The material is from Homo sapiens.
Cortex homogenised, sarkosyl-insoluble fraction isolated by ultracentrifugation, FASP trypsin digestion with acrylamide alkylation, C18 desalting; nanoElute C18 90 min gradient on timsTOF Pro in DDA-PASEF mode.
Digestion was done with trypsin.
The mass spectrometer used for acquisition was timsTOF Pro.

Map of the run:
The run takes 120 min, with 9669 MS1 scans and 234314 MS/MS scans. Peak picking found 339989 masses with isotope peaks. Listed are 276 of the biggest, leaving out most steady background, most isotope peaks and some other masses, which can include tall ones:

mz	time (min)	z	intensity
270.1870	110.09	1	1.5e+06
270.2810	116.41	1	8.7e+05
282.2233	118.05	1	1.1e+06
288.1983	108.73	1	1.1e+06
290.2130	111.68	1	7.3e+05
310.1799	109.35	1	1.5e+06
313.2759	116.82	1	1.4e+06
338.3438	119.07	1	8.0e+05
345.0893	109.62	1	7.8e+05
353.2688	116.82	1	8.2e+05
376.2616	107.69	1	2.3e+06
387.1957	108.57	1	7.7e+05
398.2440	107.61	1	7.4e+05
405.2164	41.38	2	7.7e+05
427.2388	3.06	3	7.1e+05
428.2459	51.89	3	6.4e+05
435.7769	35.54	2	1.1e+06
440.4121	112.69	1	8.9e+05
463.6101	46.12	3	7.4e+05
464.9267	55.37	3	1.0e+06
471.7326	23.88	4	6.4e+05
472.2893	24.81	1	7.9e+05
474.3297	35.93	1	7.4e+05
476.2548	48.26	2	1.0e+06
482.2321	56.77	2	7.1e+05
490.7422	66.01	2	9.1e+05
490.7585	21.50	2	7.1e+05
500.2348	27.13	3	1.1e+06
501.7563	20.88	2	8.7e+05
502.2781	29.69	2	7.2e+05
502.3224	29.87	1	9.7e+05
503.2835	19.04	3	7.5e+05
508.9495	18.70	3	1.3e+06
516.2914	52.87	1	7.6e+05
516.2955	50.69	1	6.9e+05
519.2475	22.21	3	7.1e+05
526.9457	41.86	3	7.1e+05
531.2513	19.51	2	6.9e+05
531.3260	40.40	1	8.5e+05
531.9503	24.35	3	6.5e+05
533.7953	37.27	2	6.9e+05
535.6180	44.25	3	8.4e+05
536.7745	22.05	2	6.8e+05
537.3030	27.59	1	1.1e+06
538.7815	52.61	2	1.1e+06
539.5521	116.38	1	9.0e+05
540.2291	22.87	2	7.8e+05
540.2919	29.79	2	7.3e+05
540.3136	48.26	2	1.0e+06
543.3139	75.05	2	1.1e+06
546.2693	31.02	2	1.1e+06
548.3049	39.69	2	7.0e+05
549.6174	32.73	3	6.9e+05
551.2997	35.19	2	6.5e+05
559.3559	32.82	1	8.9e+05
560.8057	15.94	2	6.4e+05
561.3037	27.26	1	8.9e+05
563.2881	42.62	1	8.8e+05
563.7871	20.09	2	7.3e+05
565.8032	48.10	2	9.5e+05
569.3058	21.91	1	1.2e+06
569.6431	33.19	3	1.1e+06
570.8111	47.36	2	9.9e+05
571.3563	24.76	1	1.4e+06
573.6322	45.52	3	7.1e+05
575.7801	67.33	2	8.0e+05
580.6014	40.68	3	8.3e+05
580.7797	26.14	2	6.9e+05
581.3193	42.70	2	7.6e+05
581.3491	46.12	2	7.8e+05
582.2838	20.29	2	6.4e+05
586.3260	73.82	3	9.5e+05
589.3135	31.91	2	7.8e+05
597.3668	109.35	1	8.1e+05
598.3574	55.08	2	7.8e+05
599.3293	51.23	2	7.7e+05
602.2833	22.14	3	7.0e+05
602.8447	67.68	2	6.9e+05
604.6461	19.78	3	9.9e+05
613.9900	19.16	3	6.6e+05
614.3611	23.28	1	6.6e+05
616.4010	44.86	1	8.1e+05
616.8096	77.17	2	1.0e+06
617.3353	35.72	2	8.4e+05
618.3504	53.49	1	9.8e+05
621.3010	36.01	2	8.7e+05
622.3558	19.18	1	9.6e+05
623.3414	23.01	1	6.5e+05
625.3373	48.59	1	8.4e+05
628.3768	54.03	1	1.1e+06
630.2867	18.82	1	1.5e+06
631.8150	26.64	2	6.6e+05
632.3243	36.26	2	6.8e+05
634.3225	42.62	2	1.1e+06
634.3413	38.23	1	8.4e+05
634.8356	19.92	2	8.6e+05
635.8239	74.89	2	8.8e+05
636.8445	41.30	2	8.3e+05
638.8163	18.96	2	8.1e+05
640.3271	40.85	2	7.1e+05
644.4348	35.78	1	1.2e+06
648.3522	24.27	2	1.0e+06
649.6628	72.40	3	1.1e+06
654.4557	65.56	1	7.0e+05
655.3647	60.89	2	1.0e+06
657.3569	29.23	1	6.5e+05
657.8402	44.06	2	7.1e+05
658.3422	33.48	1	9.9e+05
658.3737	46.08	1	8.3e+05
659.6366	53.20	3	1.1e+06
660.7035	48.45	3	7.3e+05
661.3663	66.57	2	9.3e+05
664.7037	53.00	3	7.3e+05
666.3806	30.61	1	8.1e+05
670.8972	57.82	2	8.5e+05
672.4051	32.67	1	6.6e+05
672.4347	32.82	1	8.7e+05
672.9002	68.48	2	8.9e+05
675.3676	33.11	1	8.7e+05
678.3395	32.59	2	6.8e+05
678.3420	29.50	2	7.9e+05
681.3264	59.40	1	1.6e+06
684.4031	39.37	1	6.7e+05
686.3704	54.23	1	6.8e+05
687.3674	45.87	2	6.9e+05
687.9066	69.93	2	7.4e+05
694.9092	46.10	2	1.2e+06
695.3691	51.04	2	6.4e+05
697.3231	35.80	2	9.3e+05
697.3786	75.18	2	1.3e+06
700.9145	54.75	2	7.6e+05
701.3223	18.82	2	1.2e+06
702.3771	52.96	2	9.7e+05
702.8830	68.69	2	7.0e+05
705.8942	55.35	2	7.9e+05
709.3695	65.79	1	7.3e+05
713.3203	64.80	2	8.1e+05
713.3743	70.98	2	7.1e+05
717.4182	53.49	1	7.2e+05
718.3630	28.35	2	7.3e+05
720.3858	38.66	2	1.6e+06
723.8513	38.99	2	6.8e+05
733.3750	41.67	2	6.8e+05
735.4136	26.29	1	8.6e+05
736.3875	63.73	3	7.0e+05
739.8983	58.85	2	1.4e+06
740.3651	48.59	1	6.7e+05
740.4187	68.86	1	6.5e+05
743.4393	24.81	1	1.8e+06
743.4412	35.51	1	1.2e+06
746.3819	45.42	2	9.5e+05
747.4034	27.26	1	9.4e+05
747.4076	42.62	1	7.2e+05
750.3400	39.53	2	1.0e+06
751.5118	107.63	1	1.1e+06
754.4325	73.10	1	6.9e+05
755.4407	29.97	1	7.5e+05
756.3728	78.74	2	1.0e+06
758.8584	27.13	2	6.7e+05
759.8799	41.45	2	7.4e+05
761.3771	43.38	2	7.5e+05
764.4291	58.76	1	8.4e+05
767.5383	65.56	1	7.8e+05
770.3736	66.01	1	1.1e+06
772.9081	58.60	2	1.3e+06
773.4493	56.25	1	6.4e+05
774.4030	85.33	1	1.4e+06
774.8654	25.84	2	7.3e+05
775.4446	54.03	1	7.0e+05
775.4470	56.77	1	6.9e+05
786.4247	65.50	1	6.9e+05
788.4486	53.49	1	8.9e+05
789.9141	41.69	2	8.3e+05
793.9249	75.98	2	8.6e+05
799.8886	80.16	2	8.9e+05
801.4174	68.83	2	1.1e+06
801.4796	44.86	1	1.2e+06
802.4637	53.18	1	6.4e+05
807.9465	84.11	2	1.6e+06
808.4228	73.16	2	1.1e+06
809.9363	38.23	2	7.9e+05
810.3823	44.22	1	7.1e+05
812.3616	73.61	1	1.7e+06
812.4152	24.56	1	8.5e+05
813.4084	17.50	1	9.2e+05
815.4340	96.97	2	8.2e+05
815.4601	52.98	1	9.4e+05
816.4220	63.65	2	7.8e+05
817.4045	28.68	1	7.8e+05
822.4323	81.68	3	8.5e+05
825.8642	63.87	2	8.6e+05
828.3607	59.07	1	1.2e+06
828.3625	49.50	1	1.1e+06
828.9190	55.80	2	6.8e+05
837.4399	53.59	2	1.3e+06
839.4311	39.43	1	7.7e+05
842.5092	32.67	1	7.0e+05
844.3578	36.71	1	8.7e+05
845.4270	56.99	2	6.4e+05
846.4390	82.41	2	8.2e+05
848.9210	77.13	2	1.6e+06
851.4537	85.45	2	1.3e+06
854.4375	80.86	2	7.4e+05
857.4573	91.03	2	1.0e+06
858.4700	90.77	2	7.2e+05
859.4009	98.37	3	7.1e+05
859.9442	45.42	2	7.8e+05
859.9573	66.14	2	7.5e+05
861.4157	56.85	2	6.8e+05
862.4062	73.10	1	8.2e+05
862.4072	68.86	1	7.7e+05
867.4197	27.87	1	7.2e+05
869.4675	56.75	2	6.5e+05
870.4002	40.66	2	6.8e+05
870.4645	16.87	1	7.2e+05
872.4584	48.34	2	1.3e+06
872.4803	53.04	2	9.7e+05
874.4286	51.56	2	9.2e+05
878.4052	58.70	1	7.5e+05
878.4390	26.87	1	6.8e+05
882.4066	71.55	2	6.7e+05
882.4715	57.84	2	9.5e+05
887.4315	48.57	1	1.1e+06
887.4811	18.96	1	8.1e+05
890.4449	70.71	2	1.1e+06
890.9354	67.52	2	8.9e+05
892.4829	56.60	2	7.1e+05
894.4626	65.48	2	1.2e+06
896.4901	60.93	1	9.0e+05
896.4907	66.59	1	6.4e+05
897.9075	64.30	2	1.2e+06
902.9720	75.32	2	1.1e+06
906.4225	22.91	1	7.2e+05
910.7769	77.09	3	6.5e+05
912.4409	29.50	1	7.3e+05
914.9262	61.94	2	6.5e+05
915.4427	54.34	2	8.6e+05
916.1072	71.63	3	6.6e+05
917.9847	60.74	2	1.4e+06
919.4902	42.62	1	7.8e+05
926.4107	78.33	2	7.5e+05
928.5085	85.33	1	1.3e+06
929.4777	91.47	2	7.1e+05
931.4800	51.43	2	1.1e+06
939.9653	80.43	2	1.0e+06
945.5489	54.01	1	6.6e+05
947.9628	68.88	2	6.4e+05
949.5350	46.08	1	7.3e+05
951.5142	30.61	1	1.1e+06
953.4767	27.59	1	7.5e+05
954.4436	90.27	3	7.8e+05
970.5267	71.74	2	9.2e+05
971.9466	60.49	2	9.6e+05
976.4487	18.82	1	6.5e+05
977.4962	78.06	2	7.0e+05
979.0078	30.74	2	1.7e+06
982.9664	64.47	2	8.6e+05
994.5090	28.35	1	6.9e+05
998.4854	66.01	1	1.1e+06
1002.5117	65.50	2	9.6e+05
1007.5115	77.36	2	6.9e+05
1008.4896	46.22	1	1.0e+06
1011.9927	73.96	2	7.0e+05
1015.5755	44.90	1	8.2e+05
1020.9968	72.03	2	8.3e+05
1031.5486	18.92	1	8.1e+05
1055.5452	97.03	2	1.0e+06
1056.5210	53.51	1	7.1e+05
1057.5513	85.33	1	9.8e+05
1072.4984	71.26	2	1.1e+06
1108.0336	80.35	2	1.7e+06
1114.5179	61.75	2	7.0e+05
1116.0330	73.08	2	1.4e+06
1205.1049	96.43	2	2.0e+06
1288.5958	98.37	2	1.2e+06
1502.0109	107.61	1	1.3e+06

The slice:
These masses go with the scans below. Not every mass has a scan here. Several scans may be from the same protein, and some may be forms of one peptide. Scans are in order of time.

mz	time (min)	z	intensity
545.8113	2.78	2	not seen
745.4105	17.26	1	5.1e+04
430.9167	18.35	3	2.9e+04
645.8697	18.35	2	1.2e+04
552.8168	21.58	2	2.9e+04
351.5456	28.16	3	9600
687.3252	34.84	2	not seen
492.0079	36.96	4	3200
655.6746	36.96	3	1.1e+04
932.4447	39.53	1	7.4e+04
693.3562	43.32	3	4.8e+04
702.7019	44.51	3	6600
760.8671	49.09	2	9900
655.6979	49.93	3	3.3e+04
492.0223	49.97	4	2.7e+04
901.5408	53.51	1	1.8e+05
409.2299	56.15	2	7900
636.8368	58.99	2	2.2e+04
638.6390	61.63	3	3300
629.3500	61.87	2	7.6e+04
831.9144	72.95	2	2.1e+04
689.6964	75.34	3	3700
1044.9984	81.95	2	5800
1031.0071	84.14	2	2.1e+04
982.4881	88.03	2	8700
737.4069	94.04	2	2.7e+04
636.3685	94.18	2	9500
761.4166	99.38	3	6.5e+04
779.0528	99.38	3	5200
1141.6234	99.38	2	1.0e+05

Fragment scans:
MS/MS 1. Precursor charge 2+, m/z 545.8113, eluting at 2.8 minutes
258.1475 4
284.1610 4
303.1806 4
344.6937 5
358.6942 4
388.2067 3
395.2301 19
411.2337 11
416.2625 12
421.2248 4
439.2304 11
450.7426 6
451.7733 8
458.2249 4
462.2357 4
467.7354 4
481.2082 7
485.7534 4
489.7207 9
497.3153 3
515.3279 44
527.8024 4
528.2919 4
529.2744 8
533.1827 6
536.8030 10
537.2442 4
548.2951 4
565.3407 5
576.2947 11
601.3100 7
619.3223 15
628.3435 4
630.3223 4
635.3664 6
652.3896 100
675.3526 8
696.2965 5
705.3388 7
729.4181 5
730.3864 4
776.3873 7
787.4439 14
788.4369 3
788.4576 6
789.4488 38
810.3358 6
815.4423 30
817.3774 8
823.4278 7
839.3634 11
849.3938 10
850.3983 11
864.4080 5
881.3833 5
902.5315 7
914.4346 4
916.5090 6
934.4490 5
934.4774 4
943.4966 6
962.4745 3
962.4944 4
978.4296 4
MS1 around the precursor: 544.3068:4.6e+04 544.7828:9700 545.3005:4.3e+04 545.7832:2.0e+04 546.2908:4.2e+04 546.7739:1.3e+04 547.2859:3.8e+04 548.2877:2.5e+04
Candidates, best first: {"STLHHVLQR": "99%"}
Protein: Pyridoxal kinase (PDXK, O00764)
Explained peaks:
b(3)-H2O	284.1610
y(2)	303.1806
int LHH	388.2067
y(6) 2+	395.2301
a(4)	411.2337
y(3)	416.2625
b(4)-H2O	421.2248
b(4)	439.2304
y(7) 2+	451.7733
y(4)	515.3279
precursor-H2O 2+	536.8030
a(5)	548.2951
b(5)	576.2947
y(5)-NH3	635.3664
y(5)	652.3896
b(6)	675.3526
b(7)	788.4369
y(6)	789.4488
y(7)	902.5315
b(8)	916.5090

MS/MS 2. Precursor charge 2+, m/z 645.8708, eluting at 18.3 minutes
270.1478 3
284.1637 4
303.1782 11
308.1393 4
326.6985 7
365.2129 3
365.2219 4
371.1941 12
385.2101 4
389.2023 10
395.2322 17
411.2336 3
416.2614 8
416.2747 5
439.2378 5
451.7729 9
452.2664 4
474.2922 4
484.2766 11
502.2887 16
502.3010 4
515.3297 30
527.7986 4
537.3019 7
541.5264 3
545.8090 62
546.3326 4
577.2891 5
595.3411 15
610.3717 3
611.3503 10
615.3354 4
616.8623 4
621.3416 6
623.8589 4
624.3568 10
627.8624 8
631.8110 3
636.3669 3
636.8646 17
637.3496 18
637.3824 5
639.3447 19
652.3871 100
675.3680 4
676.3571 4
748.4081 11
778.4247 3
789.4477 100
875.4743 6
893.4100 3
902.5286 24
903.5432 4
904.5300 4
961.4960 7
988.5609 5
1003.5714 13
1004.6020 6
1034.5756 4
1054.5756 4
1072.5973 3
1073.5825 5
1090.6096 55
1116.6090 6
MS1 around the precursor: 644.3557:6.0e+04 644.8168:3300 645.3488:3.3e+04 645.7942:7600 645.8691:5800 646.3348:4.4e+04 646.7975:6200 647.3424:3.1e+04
Relative to scan 1, the neutral mass is about 200.12 Da heavier. The peaks in common include scan 1's y(2), y(3), y(4), y(5), y(6), y(6) 2+, y(7) and y(7) 2+. Moved by the same mass: that scan's b(4) to 639.3447 (b(6) here), b(6) to 875.4743 (b(8) here), b(7) to 988.5609 (b(9) here), b(8) to 1116.6090 (b(10) here).
Candidates, best first: {"TVSTLHHVLQR": "99%"}
Protein: Pyridoxal kinase (PDXK, O00764)
Explained peaks:
b(3)-H2O	270.1478
y(2)	303.1782
y(5) 2+	326.6985
b(4)-H2O	371.1941
b(4)	389.2023
y(6) 2+	395.2322
y(3)	416.2614
y(7) 2+	451.7729
a(5)	474.2922
b(5)-H2O	484.2766
b(5)	502.2887
y(4)	515.3297
y(9)-NH3 2+	537.3019
y(9) 2+	545.8090
y(10) 2+	595.3411
a(6)	611.3503
b(6)-H2O	621.3416
precursor-H2O 2+	636.8646
precursor-NH3 2+	637.3496
b(6)	639.3447
y(5)	652.3871
y(6)	789.4477
b(8)	875.4743
y(7)	902.5286
b(9)	988.5609
y(8)	1003.5714
y(9)-H2O	1072.5973
y(9)-NH3	1073.5825
y(9)	1090.6096
b(10)	1116.6090

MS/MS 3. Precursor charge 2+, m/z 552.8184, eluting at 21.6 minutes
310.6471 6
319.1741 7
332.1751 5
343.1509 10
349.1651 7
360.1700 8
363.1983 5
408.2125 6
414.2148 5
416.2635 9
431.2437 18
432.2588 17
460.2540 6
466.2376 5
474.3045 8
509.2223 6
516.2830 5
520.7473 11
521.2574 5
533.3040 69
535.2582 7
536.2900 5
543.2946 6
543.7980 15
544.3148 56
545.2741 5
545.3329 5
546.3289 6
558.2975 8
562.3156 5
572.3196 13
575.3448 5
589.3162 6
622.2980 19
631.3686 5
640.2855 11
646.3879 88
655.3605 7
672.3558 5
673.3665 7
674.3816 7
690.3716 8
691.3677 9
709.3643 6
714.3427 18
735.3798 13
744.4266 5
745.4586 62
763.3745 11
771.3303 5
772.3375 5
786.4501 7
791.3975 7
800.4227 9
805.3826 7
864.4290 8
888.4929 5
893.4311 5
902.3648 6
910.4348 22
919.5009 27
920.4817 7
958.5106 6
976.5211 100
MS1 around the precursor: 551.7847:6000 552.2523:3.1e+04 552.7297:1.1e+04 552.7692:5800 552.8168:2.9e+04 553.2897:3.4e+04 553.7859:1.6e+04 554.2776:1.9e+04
Candidates, best first: {"KGC[Propionamide]VITISGR": "99%"}
Protein: Cytosolic acyl coenzyme A thioester hydrolase (ACOT7, O00154)
Explained peaks:
y(3)	319.1741
a(3)	332.1751
b(3)	360.1700
y(4)	432.2588
y(8) 2+	460.2540
y(5)-NH3	516.2830
y(5)	533.3040
precursor-H2O 2+	543.7980
b(5)	572.3196
y(6)	646.3879
b(6)-H2O	655.3605
b(6)	673.3665
y(7)	745.4586
b(7)	786.4501
y(8)	919.5009
y(9)-H2O	958.5106
y(9)	976.5211

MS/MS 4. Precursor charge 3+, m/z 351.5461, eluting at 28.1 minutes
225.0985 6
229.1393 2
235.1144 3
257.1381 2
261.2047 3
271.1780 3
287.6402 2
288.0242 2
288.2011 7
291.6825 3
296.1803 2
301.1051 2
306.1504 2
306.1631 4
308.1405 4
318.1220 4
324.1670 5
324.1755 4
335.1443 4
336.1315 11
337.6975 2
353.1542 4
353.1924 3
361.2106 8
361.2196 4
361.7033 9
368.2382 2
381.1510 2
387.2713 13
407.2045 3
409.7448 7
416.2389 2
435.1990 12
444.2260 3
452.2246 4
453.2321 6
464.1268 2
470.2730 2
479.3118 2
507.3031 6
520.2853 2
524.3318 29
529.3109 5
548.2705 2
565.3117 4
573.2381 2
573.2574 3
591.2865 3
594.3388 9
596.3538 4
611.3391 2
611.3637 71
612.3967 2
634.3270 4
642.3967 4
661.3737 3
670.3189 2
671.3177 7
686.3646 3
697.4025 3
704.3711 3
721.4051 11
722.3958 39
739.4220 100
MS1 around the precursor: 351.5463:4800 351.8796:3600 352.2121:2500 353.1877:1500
Candidates, best first: {"LSIQSHVIR": "99%"}
Protein: Pyridoxal kinase (PDXK, O00764)
Explained peaks:
int SH	225.0985
y(2)-NH3	271.1780
y(2)	288.2011
int SHV	324.1670
y(6)-H2O 2+	361.2106
y(6)-NH3 2+	361.7033
y(3)	387.2713
int QSHV	452.2246
y(8) 2+	470.2730
y(4)-NH3	507.3031
y(4)	524.3318
y(5)-NH3	594.3388
y(5)	611.3637
y(6)-H2O	721.4051
y(6)-NH3	722.3958
y(6)	739.4220

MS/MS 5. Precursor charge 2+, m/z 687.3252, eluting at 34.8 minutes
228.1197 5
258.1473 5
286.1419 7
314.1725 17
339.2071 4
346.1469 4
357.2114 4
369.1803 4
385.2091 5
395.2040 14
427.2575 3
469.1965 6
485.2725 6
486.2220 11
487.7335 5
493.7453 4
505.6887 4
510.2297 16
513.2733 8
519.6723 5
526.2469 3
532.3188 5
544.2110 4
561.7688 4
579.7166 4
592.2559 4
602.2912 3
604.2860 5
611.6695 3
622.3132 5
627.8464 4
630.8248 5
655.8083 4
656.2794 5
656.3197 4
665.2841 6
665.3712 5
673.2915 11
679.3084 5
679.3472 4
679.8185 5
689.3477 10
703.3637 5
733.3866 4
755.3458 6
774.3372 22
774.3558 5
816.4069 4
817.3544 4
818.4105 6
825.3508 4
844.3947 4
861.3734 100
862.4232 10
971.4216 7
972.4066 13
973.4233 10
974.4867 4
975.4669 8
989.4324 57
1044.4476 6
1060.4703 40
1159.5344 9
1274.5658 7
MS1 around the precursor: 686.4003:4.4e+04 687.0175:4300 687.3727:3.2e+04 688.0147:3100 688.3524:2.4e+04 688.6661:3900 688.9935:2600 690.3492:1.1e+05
Candidates, best first: {"VDVAQSTYDYGR": "99%"}
Protein: SEC14 domain and spectrin repeat-containing protein 1 (SESTD1, Q86VW0)
Explained peaks:
int DVA	286.1419
b(3)	314.1725
a(4)	357.2114
b(4)	385.2091
y(3)	395.2040
a(5)	485.2725
y(8)-H2O 2+	486.2220
y(4)	510.2297
b(5)	513.2733
y(5)	673.2915
y(6)	774.3372
y(7)	861.3734
y(8)-H2O	971.4216
y(8)-NH3	972.4066
y(8)	989.4324
y(9)	1060.4703
y(10)	1159.5344
y(11)	1274.5658

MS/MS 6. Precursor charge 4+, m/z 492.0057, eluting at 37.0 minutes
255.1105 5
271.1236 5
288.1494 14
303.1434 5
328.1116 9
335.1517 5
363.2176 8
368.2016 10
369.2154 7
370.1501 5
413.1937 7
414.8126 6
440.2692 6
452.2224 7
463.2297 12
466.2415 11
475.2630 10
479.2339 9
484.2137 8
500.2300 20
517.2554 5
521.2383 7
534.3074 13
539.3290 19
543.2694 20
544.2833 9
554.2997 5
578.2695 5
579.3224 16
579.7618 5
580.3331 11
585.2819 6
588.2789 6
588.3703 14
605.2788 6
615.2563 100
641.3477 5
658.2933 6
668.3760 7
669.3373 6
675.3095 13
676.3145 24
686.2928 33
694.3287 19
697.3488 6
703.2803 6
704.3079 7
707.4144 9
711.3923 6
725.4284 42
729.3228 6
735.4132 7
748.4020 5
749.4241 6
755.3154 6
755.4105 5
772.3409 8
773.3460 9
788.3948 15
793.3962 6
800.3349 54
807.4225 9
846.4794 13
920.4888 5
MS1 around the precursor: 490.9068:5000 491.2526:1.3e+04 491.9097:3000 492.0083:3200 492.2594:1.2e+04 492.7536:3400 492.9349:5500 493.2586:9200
Candidates, best first: {"MRPDDANVAGNVHGGTILK": "90%"}
Protein: Cytosolic acyl coenzyme A thioester hydrolase (ACOT7, O00154)
Explained peaks:
b(2)-NH3	271.1236
b(2)	288.1494
int PDD	328.1116
y(7) 2+	363.2176
int RPDD	484.2137
b(4)	500.2300
y(6)	588.3703
b(5)	615.2563
a(6)	658.2933
b(6)	686.2928
y(7)-H2O	707.4144
y(7)	725.4284
a(7)	772.3409
b(7)	800.3349

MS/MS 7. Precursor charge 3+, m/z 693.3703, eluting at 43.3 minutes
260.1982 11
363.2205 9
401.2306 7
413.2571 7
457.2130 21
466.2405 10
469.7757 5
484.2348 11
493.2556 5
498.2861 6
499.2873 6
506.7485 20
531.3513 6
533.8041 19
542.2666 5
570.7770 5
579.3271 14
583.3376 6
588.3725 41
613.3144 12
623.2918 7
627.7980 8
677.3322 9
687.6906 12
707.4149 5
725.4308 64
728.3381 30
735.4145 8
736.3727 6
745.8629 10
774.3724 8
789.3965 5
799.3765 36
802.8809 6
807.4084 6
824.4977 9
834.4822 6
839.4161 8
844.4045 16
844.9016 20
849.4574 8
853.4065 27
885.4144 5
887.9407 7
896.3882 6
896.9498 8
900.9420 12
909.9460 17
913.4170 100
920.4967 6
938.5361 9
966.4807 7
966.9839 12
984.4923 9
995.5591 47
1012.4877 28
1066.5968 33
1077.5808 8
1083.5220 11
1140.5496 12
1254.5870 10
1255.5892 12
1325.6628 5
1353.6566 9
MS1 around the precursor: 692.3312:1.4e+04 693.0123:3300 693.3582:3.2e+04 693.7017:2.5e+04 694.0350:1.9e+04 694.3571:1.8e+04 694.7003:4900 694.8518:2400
Relative to scan 6, the neutral mass is about 113.10 Da heavier. Recurring here: that scan's y(6), y(7) and y(7) 2+. Moved by the same mass: scan 6's b(4) to 613.3144 (b(5) here), b(5) to 728.3381 (b(6) here), b(6) to 799.3765 (b(7) here), b(7) to 913.4170 (b(8) here).
Candidates, best first: {"IMRPDDANVAGNVHGGTILK": "99%"}
Protein: Cytosolic acyl coenzyme A thioester hydrolase (ACOT7, O00154)
Explained peaks:
y(2)	260.1982
y(7) 2+	363.2205
b(3)	401.2306
b(8) 2+	457.2130
y(9) 2+	469.7757
b(4)	498.2861
b(9) 2+	506.7485
y(5)	531.3513
y(11) 2+	533.8041
b(10) 2+	542.2666
b(11) 2+	570.7770
y(12) 2+	583.3376
y(6)	588.3725
b(5)	613.3144
b(12) 2+	627.7980
b(13) 2+	677.3322
precursor-NH3 3+	687.6906
y(7)-H2O	707.4149
y(7)	725.4308
b(6)	728.3381
b(14) 2+	745.8629
b(15) 2+	774.3724
b(7)	799.3765
b(16) 2+	802.8809
y(8)	824.4977
b(17)-H2O 2+	844.4045
b(17)-NH3 2+	844.9016
b(17) 2+	853.4065
b(8)-NH3	896.3882
b(18)-H2O 2+	900.9420
b(18) 2+	909.9460
b(8)	913.4170
y(9)	938.5361
b(19) 2+	966.4807
b(19) 2+ 13C	966.9839
a(9)	984.4923
y(10)	995.5591
b(9)	1012.4877
y(11)	1066.5968
b(10)	1083.5220
b(11)	1140.5496
b(12)	1254.5870
b(12) 13C	1255.5892
a(13)	1325.6628
b(13)	1353.6566

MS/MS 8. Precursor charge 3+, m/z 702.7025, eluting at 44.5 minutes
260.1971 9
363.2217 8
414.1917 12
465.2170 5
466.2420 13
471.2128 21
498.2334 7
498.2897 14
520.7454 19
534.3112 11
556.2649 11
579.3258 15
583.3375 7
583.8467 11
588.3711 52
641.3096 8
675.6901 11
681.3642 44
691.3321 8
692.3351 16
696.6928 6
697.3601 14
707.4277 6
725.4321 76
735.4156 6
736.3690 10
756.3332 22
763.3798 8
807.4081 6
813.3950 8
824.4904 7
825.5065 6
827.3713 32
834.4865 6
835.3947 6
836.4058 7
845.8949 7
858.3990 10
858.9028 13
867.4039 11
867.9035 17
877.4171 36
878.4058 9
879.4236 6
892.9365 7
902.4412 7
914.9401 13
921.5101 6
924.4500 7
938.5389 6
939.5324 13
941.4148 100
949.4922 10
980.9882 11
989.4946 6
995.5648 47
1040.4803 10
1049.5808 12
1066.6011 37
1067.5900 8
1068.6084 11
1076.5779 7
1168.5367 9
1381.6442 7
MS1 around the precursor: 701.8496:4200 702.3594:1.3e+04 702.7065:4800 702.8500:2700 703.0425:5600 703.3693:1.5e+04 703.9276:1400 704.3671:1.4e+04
Against scan 7, the neutral mass is about 28.00 Da heavier. The peaks in common include that scan's y(6), y(7), y(7) 2+, y(8), y(9), y(10), y(11) and y(12) 2+. Moved by the same mass, divided by the ion's charge: scan 7's b(5) to 641.3096, b(6) to 756.3332, b(7) to 827.3713, b(8) to 941.4148, b(8) 2+ to 471.2128.
Candidates, best first: {"[Formyl]-IMRPDDANVAGNVHGGTILK": "65%"}
Protein: Cytosolic acyl coenzyme A thioester hydrolase (ACOT7, O00154), if the peptide is right
Explained peaks:
y(2)	260.1971
y(7) 2+	363.2217
b(7) 2+	414.1917
b(8) 2+	471.2128
y(10) 2+	498.2897
b(9) 2+	520.7454
b(10) 2+	556.2649
y(12) 2+	583.3375
y(6)	588.3711
b(5)	641.3096
b(13) 2+	691.3321
precursor-H2O 3+	696.6928
y(7)-H2O	707.4277
y(7)	725.4321
b(6)	756.3332
y(8)	824.4904
b(7)	827.3713
b(17)-H2O 2+	858.3990
b(17)-NH3 2+	858.9028
b(17) 2+	867.4039
b(17) 2+ 13C	867.9035
b(18)-H2O 2+	914.9401
y(9)-NH3	921.5101
y(9)	938.5389
b(8)	941.4148
y(10)	995.5648
b(9)	1040.4803
y(11)-NH3	1049.5808
y(11)	1066.6011
b(11)	1168.5367
b(13)	1381.6442

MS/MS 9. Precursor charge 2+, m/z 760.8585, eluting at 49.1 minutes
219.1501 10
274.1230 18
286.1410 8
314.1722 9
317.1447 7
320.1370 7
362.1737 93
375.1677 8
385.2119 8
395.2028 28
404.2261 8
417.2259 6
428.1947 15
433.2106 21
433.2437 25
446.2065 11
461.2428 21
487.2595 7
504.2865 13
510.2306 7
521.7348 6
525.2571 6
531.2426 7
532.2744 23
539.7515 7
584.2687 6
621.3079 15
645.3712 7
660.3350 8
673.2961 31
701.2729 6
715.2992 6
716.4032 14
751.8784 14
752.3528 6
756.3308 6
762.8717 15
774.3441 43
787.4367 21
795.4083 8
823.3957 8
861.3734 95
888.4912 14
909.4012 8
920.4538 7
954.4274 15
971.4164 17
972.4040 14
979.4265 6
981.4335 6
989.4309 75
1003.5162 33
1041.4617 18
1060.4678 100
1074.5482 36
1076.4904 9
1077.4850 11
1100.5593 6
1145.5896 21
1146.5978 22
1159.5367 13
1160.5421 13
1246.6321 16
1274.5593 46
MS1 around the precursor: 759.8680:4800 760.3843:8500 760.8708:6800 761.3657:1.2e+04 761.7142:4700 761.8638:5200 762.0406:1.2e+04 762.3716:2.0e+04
Compared with scan 5, this peptide measures about 147.07 Da heavier. The peaks in common include scan 5's y(4), y(5), y(6), y(7), y(8), y(9), y(10) and y(11). Moved by the same mass: that scan's b(3) to 461.2428 (b(4) here), b(4) to 532.2744 (b(5) here), b(5) to 660.3350 (b(6) here).
Candidates, best first: {"FVDVAQSTYDYGR": "99%"}
Protein: SEC14 domain and spectrin repeat-containing protein 1 (SESTD1, Q86VW0)
Explained peaks:
a(2)	219.1501
int DVA	286.1410
int VDV	314.1722
int QST	317.1447
b(3)	362.1737
y(3)	395.2028
a(4)	433.2437
b(4)	461.2428
y(4)	510.2306
y(9)-H2O 2+	521.7348
b(5)	532.2744
b(6)	660.3350
y(5)	673.2961
y(6)-H2O	756.3308
y(6)	774.3441
y(7)	861.3734
y(8)-H2O	971.4164
y(8)-NH3	972.4040
y(8)	989.4309
y(9)	1060.4678
y(10)	1159.5367
y(10) 13C	1160.5421
y(11)	1274.5593

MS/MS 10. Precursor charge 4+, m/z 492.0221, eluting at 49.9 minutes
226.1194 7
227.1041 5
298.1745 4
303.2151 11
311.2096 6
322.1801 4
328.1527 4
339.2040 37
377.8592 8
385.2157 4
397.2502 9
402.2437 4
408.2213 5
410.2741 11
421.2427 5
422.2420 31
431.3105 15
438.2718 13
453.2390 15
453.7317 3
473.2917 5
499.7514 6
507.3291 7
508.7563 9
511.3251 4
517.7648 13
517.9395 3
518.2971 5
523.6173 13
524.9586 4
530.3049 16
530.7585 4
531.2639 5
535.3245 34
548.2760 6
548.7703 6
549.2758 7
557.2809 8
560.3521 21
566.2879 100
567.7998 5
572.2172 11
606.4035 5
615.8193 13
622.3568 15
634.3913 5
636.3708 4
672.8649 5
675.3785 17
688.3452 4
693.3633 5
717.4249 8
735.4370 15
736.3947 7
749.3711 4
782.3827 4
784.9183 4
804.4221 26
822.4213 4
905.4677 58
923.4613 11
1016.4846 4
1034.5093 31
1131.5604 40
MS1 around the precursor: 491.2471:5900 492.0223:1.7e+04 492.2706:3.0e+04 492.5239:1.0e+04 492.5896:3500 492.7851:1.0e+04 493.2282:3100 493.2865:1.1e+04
Candidates, best first: {"SLPVPQLVPETEDEKKR": "99%"}
Protein: Cytosolic acyl coenzyme A thioester hydrolase (ACOT7, O00154)
Explained peaks:
int PQ	226.1194
int PE	227.1041
b(3)	298.1745
y(2)	303.2151
int PET	328.1527
int PQL	339.2040
y(9) 3+	377.8592
b(4)	397.2502
int PVPQ	422.2420
y(3)	431.3105
int VPQL	438.2718
y(7) 2+	453.2390
y(8)-H2O 2+	508.7563
y(8) 2+	517.7648
y(13) 3+	523.6173
int PVPQL	535.3245
y(9)-H2O 2+	557.2809
y(4)	560.3521
y(9) 2+	566.2879
int PETED	572.2172
y(10) 2+	615.8193
b(6)	622.3568
int PVPQLV	634.3913
y(5)	675.3785
b(7)-H2O	717.4249
b(7)	735.4370
y(12) 2+	736.3947
y(13) 2+	784.9183
y(6)	804.4221
y(7)	905.4677
y(8)	1034.5093
y(9)	1131.5604

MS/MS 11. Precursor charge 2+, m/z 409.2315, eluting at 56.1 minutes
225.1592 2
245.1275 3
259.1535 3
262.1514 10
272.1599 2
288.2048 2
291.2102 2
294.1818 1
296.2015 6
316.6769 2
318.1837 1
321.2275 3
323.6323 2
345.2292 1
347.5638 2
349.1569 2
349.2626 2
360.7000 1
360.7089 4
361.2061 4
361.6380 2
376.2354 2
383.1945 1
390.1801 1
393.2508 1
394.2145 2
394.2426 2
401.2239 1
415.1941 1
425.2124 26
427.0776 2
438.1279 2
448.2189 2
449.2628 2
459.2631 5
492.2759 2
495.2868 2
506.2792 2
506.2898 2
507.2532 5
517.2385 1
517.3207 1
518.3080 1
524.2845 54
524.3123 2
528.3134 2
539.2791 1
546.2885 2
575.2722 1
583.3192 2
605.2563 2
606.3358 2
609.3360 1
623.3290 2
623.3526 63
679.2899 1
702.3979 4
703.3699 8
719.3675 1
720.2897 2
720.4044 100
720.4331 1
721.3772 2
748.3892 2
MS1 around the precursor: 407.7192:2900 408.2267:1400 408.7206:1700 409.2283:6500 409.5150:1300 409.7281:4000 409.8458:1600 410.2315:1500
Candidates, best first: {"PPVVYSR": "99%"}
Protein: Cytosolic acyl coenzyme A thioester hydrolase (ACOT7, O00154)
Explained peaks:
y(2)-NH3	245.1275
y(2)	262.1514
b(3)	294.1818
y(6) 2+	360.7089
b(4)	393.2508
y(3)	425.2124
int PVVY	459.2631
y(4)-NH3	507.2532
y(4)	524.2845
y(5)	623.3526
y(6)-H2O	702.3979
y(6)	720.4044

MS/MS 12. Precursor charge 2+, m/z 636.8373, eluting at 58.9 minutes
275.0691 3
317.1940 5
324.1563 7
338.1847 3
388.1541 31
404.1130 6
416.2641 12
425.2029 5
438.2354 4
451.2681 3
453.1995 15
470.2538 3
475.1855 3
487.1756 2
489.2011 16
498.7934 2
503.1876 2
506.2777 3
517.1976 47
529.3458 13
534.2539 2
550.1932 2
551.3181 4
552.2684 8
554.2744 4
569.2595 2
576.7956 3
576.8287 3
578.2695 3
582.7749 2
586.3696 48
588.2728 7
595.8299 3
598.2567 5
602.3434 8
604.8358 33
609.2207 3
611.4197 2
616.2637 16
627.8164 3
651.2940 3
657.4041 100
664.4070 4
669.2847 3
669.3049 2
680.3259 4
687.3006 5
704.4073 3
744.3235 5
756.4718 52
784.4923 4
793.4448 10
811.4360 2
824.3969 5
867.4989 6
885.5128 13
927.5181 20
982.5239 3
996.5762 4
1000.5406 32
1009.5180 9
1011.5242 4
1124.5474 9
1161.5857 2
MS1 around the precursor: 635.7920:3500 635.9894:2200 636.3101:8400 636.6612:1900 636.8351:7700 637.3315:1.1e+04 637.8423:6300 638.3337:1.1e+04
Candidates, best first: {"[Formyl]-LMDEVAGIVAAR": "90%"}
Protein: Cytosolic acyl coenzyme A thioester hydrolase (ACOT7, O00154)
Explained peaks:
y(3)	317.1940
b(3)	388.1541
y(4)	416.2641
int MDEV	475.1855
a(4)	489.2011
b(4)	517.1976
y(5)	529.3458
y(6)	586.3696
a(5)	588.2728
b(5)-H2O	598.2567
b(5)	616.2637
y(7)	657.4041
b(6)-H2O	669.2847
b(6)	687.3006
b(7)	744.3235
y(8)	756.4718
y(9)-H2O	867.4989
y(9)	885.5128
y(10)-H2O	982.5239
y(10)	1000.5406

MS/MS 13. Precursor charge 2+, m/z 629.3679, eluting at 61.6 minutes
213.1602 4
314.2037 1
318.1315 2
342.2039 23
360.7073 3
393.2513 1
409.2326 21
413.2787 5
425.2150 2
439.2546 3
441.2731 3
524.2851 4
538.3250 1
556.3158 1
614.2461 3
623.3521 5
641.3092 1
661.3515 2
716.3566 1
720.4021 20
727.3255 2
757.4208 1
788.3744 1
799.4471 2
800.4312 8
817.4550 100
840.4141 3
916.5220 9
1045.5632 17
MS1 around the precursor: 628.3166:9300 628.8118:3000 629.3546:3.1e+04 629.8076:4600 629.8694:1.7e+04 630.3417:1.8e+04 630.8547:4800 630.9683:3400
Relative to scan 11, this peptide measures about 440.27 Da heavier. Recurring here: scan 11's y(3), y(4), y(5), y(6) and y(6) 2+.
Candidates, best first: {"VLEVPPVVYSR": "99%"}
Protein: Cytosolic acyl coenzyme A thioester hydrolase (ACOT7, O00154)
Explained peaks:
b(2)	213.1602
a(3)	314.2037
b(3)	342.2039
y(6) 2+	360.7073
int VPPV	393.2513
y(7) 2+	409.2326
a(4)	413.2787
y(3)	425.2150
int LEVP	439.2546
b(4)	441.2731
y(4)	524.2851
b(5)	538.3250
int PPVVY	556.3158
y(5)	623.3521
y(6)	720.4021
y(7)-H2O	799.4471
y(7)-NH3	800.4312
y(7)	817.4550
y(8)	916.5220
y(9)	1045.5632

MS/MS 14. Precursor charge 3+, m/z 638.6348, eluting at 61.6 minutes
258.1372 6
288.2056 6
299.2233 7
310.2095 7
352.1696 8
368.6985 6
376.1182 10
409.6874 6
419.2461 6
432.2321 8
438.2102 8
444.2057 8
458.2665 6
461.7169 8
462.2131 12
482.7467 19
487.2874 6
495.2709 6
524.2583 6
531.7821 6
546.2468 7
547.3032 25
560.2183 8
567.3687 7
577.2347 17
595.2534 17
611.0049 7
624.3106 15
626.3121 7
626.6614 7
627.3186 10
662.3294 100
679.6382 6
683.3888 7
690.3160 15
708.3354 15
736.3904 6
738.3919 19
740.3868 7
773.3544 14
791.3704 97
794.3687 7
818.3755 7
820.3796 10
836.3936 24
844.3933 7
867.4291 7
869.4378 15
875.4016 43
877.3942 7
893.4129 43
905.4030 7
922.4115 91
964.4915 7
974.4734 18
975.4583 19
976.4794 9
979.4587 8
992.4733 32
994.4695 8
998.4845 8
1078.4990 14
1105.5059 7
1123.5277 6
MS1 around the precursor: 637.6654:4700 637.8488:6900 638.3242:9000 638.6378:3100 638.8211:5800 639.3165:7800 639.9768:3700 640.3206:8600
Candidates, best first: {"ENVDHIQGVMEDMQLR": "99%"}
Protein: SEC14 domain and spectrin repeat-containing protein 1 (SESTD1, Q86VW0)
Explained peaks:
y(2)	288.2056
int MED	376.1182
b(7)-H2O 2+	409.6874
b(8)-H2O 2+	438.2102
y(7) 2+	461.7169
y(4)	547.3032
b(5)-H2O	577.2347
b(5)	595.2534
y(5)	662.3294
b(6)-H2O	690.3160
b(6)	708.3354
y(6)-H2O	773.3544
y(6)	791.3704
b(7)-H2O	818.3755
b(7)	836.3936
b(8)-H2O	875.4016
b(8)	893.4129
y(7)-NH3	905.4030
y(7)	922.4115
a(9)	964.4915
b(9)-H2O	974.4734
b(9)-NH3	975.4583
b(9)	992.4733
y(9)	1078.4990
b(10)-H2O	1105.5059
b(10)	1123.5277

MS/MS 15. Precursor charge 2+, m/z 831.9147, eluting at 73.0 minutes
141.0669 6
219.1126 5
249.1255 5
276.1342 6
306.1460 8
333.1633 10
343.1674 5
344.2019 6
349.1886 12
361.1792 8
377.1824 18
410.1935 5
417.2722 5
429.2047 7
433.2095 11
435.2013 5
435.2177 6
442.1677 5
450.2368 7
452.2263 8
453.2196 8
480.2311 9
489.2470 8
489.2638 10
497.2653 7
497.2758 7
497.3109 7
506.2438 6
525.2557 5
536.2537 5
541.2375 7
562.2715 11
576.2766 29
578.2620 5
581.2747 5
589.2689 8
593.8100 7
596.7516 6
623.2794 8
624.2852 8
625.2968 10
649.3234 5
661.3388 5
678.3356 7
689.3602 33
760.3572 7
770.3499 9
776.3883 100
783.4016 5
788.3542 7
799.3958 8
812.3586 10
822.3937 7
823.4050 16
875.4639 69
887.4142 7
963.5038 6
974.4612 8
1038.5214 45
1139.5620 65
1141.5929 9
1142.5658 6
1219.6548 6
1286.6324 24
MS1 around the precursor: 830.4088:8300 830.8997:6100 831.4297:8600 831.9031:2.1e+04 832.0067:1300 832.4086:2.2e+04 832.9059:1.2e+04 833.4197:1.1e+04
Candidates, best first: {"ASAFFTYVSLSQEGR": "99%"}
Protein: Cytosolic acyl coenzyme A thioester hydrolase (ACOT7, O00154)
Explained peaks:
b(2)-H2O	141.0669
int AF	219.1126
int FT	249.1255
int SAF	306.1460
y(3)-H2O	343.1674
a(4)	349.1886
y(3)	361.1792
b(4)	377.1824
y(4)	489.2470
b(5)-H2O	506.2438
y(5)	576.2766
b(6)	625.2968
y(6)	689.3602
b(7)-H2O	770.3499
y(7)	776.3883
b(7)	788.3542
precursor-NH3 2+	823.4050
y(8)	875.4639
b(8)	887.4142
b(9)	974.4612
y(9)	1038.5214
y(10)	1139.5620
y(11)	1286.6324

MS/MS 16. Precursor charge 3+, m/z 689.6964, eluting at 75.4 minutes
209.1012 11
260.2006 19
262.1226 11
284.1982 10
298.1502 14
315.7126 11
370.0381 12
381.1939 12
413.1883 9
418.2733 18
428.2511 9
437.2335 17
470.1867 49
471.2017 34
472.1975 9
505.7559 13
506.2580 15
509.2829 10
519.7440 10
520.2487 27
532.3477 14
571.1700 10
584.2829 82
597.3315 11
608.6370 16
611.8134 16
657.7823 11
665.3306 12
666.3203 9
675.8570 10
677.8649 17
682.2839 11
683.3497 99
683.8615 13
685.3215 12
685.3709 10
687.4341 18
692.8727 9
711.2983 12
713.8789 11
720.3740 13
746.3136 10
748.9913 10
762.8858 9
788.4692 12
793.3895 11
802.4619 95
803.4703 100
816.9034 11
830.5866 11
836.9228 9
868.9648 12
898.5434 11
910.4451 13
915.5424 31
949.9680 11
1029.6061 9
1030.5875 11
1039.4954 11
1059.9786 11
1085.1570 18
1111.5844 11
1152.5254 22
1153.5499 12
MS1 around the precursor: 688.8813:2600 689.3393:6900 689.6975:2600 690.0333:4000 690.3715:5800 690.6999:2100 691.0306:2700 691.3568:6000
Candidates, best first: {"FDHALVPEENIN[Deamidated]GVISALK": "99%"}
Protein: Cytosolic arginine sensor for mTORC1 subunit 2 (CASTOR2, A6NHX0)
Explained peaks:
int HA	209.1012
y(2)	260.2006
int ALV	284.1982
y(6) 2+	315.7126
y(4)	418.2733
int PEEN	470.1867
b(4)	471.2017
b(9) 2+	519.7440
b(5)	584.2829
b(6)-H2O	665.3306
b(6)	683.3497
y(13)-H2O 2+	683.8615
y(7)	687.4341
y(13) 2+	692.8727
y(8)	802.4619
b(15)-NH3 2+	816.9034
y(9)	915.5424
y(10)	1029.6061
b(10)	1152.5254

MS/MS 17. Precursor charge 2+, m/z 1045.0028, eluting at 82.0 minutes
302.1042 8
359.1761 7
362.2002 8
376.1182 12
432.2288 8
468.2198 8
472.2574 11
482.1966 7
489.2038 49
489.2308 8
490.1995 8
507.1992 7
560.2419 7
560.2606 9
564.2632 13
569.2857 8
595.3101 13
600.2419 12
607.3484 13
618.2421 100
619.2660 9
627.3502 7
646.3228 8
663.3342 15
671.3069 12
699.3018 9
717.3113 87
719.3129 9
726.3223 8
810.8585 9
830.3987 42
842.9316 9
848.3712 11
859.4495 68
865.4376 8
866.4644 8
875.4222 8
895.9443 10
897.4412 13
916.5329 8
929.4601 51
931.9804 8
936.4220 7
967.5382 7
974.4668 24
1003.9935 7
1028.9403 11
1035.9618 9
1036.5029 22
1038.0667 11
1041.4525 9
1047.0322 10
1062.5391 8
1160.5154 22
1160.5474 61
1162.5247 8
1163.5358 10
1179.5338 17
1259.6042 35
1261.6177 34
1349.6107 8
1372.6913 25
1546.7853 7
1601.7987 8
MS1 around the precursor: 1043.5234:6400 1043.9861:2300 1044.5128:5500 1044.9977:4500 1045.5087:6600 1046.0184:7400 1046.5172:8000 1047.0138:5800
Candidates, best first: {"[Formyl]-SMEIEVLVDADPVVDSSQK": "90%"}
Protein: Cytosolic acyl coenzyme A thioester hydrolase (ACOT7, O00154)
Explained peaks:
y(3)	362.2002
b(3)	376.1182
b(4)	489.2038
y(5)	564.2632
b(5)-H2O	600.2419
b(5)	618.2421
y(6)	663.3342
b(6)-H2O	699.3018
b(6)	717.3113
b(7)	830.3987
y(8)	859.4495
b(8)	929.4601
y(9)	974.4668
precursor-NH3 2+	1036.5029
y(11)	1160.5474
y(12)	1259.6042
y(13)	1372.6913

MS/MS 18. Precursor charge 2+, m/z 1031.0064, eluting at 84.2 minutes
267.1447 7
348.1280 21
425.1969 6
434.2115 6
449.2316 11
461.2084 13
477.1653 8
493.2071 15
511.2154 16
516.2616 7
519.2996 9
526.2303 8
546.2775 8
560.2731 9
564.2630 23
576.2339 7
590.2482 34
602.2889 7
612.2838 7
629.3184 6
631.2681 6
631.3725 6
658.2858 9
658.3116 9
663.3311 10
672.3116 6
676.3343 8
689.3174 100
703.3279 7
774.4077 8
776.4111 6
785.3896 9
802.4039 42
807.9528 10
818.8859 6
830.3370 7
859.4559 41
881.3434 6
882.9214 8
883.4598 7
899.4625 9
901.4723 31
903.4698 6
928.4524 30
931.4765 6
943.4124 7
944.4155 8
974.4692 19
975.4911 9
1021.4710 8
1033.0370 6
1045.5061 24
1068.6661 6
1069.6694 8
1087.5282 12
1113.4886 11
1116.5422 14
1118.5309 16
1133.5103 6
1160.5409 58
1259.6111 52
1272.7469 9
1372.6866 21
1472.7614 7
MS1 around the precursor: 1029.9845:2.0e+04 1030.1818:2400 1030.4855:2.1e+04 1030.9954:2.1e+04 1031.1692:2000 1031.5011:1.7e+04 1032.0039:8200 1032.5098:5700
Against scan 17, this peptide measures about 27.99 Da lighter. The peaks in common include scan 17's y(5), y(6), y(8), y(9), y(11), y(12) and y(13). Moved by the same mass: that scan's b(3) to 348.1280, b(4) to 461.2084, b(5) to 590.2482, b(6) to 689.3174, b(7) to 802.4039.
Candidates, best first: {"SMEIEVLVDADPVVDSSQK": "99%"}
Protein: Cytosolic acyl coenzyme A thioester hydrolase (ACOT7, O00154)
Explained peaks:
b(3)	348.1280
y(4)	449.2316
b(4)	461.2084
y(5)	564.2630
b(5)	590.2482
y(6)	663.3311
b(6)	689.3174
a(7)	774.4077
b(7)	802.4039
y(8)	859.4559
b(8)-H2O	883.4598
b(8)	901.4723
y(9)	974.4692
y(10)	1045.5061
b(10)	1087.5282
y(11)	1160.5409
y(12)	1259.6111
y(13)	1372.6866

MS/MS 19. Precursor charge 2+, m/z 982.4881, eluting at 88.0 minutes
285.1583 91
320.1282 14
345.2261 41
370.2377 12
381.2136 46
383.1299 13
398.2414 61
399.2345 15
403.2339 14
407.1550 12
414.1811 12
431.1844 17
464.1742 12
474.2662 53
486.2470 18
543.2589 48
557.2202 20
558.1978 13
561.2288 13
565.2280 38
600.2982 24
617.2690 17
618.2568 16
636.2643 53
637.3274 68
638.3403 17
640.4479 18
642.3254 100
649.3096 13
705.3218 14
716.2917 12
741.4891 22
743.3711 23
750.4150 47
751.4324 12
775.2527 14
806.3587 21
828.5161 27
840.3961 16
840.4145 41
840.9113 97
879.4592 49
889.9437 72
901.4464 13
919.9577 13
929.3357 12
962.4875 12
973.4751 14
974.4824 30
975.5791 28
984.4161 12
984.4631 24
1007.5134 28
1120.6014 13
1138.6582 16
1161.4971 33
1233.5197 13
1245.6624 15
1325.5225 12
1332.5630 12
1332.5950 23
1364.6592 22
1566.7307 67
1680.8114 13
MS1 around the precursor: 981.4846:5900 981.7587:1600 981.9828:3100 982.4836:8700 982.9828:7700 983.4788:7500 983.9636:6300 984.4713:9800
Candidates, best first: {"GQVLN[Deamidated]SDELQELYEGLR": "95%"}
Protein: Pyridoxal kinase (PDXK, O00764)
Explained peaks:
b(3)	285.1583
y(3)	345.2261
b(4)-NH3	381.2136
b(4)	398.2414
y(4)	474.2662
b(6)	600.2982
y(5)	637.3274
y(6)	750.4150
y(14) 2+	840.4145
y(7)	879.4592
y(15) 2+	889.9437
precursor-H2O 2+	973.4751
y(8)	1007.5134
y(9)	1120.6014
y(11)	1364.6592
y(13)	1566.7307

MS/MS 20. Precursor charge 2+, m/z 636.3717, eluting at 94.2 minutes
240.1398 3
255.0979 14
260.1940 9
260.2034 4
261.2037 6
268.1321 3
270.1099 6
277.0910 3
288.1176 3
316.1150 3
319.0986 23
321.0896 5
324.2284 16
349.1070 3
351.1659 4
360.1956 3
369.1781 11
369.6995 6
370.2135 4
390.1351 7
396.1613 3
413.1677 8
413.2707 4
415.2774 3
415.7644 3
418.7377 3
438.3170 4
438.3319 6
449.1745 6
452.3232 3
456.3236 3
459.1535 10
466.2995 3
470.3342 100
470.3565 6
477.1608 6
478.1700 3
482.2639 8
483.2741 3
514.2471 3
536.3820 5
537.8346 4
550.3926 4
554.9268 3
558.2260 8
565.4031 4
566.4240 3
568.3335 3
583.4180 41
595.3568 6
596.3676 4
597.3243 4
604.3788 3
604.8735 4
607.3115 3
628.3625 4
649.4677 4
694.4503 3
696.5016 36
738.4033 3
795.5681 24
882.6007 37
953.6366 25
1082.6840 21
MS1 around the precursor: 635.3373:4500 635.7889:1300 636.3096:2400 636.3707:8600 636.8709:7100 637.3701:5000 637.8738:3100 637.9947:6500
Candidates, best first: {"[Acetyl]-M[Oxidation]EASVILPILK": "99%"}
Protein: SEC14 domain and spectrin repeat-containing protein 1 (SESTD1, Q86VW0)
Explained peaks:
b(2)-CH4SO	255.0979
y(2)	260.1940
int EAS-H2O	270.1099
int EAS	288.1176
b(2)	319.0986
int ILP	324.2284
b(3)	390.1351
b(4)-CH4SO	413.1677
y(4)-H2O	452.3232
b(4)-H2O	459.1535
y(4)	470.3342
b(4)	477.1608
b(5)-H2O	558.2260
y(5)	583.4180
y(6)	696.5016
b(7)-CH4SO	738.4033
y(7)	795.5681
y(8)	882.6007
y(9)	953.6366
y(10)	1082.6840

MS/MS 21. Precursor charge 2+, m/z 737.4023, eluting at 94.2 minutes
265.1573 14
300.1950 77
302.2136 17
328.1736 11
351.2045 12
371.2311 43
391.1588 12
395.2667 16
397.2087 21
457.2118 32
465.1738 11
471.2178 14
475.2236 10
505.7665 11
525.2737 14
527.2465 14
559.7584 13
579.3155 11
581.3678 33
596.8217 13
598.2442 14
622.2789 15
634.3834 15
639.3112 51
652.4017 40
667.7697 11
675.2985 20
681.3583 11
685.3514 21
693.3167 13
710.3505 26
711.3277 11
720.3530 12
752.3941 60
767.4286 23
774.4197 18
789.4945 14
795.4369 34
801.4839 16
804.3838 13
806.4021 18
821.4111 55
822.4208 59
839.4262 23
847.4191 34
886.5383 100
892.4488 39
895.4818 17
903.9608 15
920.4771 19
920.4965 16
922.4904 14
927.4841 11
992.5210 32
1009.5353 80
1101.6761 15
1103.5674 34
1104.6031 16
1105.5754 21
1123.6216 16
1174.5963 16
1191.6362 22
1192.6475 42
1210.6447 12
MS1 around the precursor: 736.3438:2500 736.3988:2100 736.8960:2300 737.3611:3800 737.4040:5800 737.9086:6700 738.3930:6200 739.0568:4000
Candidates, best first: {"SVIAPLADQNISVF": "99%"}
Protein: Cytosolic arginine sensor for mTORC1 subunit 2 (CASTOR2, A6NHX0) (or a close relative)
Explained peaks:
y(2)	265.1573
b(3)	300.1950
b(4)	371.2311
int IAPL	395.2667
int PLAD	397.2087
int DQNI	471.2178
y(5)	579.3155
b(6)	581.3678
b(7)-H2O	634.3834
int PLADQN	639.3112
b(7)	652.4017
b(8)	767.4286
y(7)-H2O	804.3838
b(9)	895.4818
b(10)-NH3	992.5210
b(10)	1009.5353
y(10)	1103.5674
b(11)-H2O	1104.6031
b(11)-NH3	1105.5754
y(11)	1174.5963
b(12)-H2O	1191.6362

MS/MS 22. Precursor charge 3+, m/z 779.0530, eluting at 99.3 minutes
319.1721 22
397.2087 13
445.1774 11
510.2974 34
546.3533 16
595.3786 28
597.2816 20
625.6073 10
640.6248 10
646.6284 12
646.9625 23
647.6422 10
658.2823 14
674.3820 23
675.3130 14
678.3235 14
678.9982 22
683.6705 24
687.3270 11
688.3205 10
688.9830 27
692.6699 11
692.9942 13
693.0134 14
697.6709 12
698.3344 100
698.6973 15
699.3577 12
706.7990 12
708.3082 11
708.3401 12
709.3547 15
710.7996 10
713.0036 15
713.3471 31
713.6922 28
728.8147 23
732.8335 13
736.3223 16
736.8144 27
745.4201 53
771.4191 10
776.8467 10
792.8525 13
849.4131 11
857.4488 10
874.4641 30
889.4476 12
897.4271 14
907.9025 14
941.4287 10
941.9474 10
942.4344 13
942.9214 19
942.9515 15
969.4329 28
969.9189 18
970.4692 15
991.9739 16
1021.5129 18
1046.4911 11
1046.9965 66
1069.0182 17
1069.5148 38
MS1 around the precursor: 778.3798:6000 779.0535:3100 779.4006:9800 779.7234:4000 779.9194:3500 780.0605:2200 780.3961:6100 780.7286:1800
Candidates, best first: {"VVPLADIITPNQFEAELLSGR plus an iron(III) ion in place of three protons (+52.911 Da), site not determined": "40%"}
Protein: Pyridoxal kinase (PDXK, O00764), if the peptide is right
Explained peaks:
y(3)	319.1721
y(6)	674.3820
y(7)	745.4201
y(8)	874.4641
y(19) 2+	1069.0182
y(19) 2+ 13C	1069.5148

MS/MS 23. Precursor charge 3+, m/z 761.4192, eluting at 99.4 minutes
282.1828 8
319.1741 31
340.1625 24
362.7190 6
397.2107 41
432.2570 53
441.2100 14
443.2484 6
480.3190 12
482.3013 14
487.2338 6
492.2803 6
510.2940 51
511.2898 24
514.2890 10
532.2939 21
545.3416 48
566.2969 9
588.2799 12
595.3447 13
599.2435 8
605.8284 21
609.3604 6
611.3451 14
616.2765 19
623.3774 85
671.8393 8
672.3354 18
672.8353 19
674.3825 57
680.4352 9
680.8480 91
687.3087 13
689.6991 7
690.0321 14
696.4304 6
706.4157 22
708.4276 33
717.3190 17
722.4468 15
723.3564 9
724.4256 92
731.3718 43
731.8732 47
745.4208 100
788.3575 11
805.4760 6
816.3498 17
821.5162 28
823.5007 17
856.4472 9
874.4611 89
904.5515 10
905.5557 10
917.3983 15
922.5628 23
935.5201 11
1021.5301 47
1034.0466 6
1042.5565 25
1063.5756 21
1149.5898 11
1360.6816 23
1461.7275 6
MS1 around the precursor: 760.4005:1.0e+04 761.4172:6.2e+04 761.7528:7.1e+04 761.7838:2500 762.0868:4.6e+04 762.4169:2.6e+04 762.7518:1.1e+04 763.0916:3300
Candidates, best first: {"VVPLADIITPNQFEAELLSGR": "99%"}
Protein: Pyridoxal kinase (PDXK, O00764)
Explained peaks:
int PLA	282.1828
y(3)	319.1741
int PNQ	340.1625
int PLAD	397.2107
y(4)	432.2570
int TPNQ	441.2100
int DIIT	443.2484
b(5)	480.3190
int PNQF	487.2338
int PLADI	510.2940
y(5)	545.3416
y(10)-H2O 2+	566.2969
b(6)	595.3447
int PNQFE	616.2765
int PLADII	623.3774
y(12)-H2O 2+	671.8393
y(12)-NH3 2+	672.3354
y(12)-NH3 2+ 13C	672.8353
y(6)	674.3825
a(7)	680.4352
y(12) 2+	680.8480
int PNQFEA	687.3087
b(7)	708.4276
y(13) 2+	731.3718
y(13) 2+ 13C	731.8732
y(7)	745.4208
b(8)	821.5162
y(8)-H2O	856.4472
y(8)	874.4611
b(9)-H2O	904.5515
b(9)-H2O 13C	905.5557
b(9)	922.5628
y(9)	1021.5301
y(19)-NH3 2+	1034.0466
y(19) 2+	1042.5565
y(10)	1149.5898
y(12)	1360.6816
y(13)	1461.7275

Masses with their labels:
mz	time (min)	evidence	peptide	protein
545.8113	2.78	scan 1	STLHHVLQR	PDXK
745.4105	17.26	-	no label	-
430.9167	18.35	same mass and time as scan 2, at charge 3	TVSTLHHVLQR	PDXK
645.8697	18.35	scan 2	TVSTLHHVLQR	PDXK
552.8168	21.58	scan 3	KGC[Propionamide]VITISGR	ACOT7
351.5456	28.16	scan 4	LSIQSHVIR	PDXK
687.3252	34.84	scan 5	VDVAQSTYDYGR	SESTD1
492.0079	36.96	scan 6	MRPDDANVAGNVHGGTILK	ACOT7
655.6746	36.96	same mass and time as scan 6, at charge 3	MRPDDANVAGNVHGGTILK	ACOT7
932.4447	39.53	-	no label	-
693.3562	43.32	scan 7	IMRPDDANVAGNVHGGTILK	ACOT7
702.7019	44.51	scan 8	[Formyl]-IMRPDDANVAGNVHGGTILK (uncertain)	ACOT7, if the peptide is right
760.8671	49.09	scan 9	FVDVAQSTYDYGR	SESTD1
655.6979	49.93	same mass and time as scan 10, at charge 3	SLPVPQLVPETEDEKKR	ACOT7
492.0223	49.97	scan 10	SLPVPQLVPETEDEKKR	ACOT7
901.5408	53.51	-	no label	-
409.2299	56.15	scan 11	PPVVYSR	ACOT7
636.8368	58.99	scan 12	[Formyl]-LMDEVAGIVAAR	ACOT7
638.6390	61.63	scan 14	ENVDHIQGVMEDMQLR	SESTD1
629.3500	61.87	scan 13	VLEVPPVVYSR	ACOT7
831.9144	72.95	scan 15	ASAFFTYVSLSQEGR	ACOT7
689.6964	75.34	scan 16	FDHALVPEENIN[Deamidated]GVISALK	CASTOR2
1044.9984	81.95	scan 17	[Formyl]-SMEIEVLVDADPVVDSSQK	ACOT7
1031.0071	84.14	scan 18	SMEIEVLVDADPVVDSSQK	ACOT7
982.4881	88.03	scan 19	GQVLN[Deamidated]SDELQELYEGLR	PDXK
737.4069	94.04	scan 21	SVIAPLADQNISVF	CASTOR2 (or a close relative)
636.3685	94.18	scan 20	[Acetyl]-M[Oxidation]EASVILPILK	SESTD1
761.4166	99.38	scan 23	VVPLADIITPNQFEAELLSGR	PDXK
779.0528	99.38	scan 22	VVPLADIITPNQFEAELLSGR, carrying an iron(III) ion in place of three protons (+52.911 Da) at an undetermined site (only a guess)	PDXK, if the peptide is right
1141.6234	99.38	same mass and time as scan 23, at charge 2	VVPLADIITPNQFEAELLSGR	PDXK

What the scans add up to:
- Scans 1, 2, 4, 19 and 23: 5 peptides of Pyridoxal kinase (PDXK, O00764). These scans cover residues 8-16, 54-70, 140-160 and 259-269 of its 312 residues. Scan 22 may belong here too.
- Scans 3, 6, 7, 10, 11, 12, 13, 15, 17 and 18: 9 peptides of Cytosolic acyl coenzyme A thioester hydrolase (ACOT7, O00154). These scans cover residues 59-78, 173-183, 253-264, 286-295, 303-321 and 326-357 of its 380 residues. Scan 8 may belong here too.
- Scans 5, 9, 14 and 20: 4 peptides of SEC14 domain and spectrin repeat-containing protein 1 (SESTD1, Q86VW0). These scans cover residues 1-11, 463-478 and 544-556 of its 696 residues.
- Scans 16 and 21: 2 peptides of Cytosolic arginine sensor for mTORC1 subunit 2 (CASTOR2, A6NHX0). These scans cover residues 102-115 and 304-322 of its 329 residues. 1 of the peptides could also come from a close relative.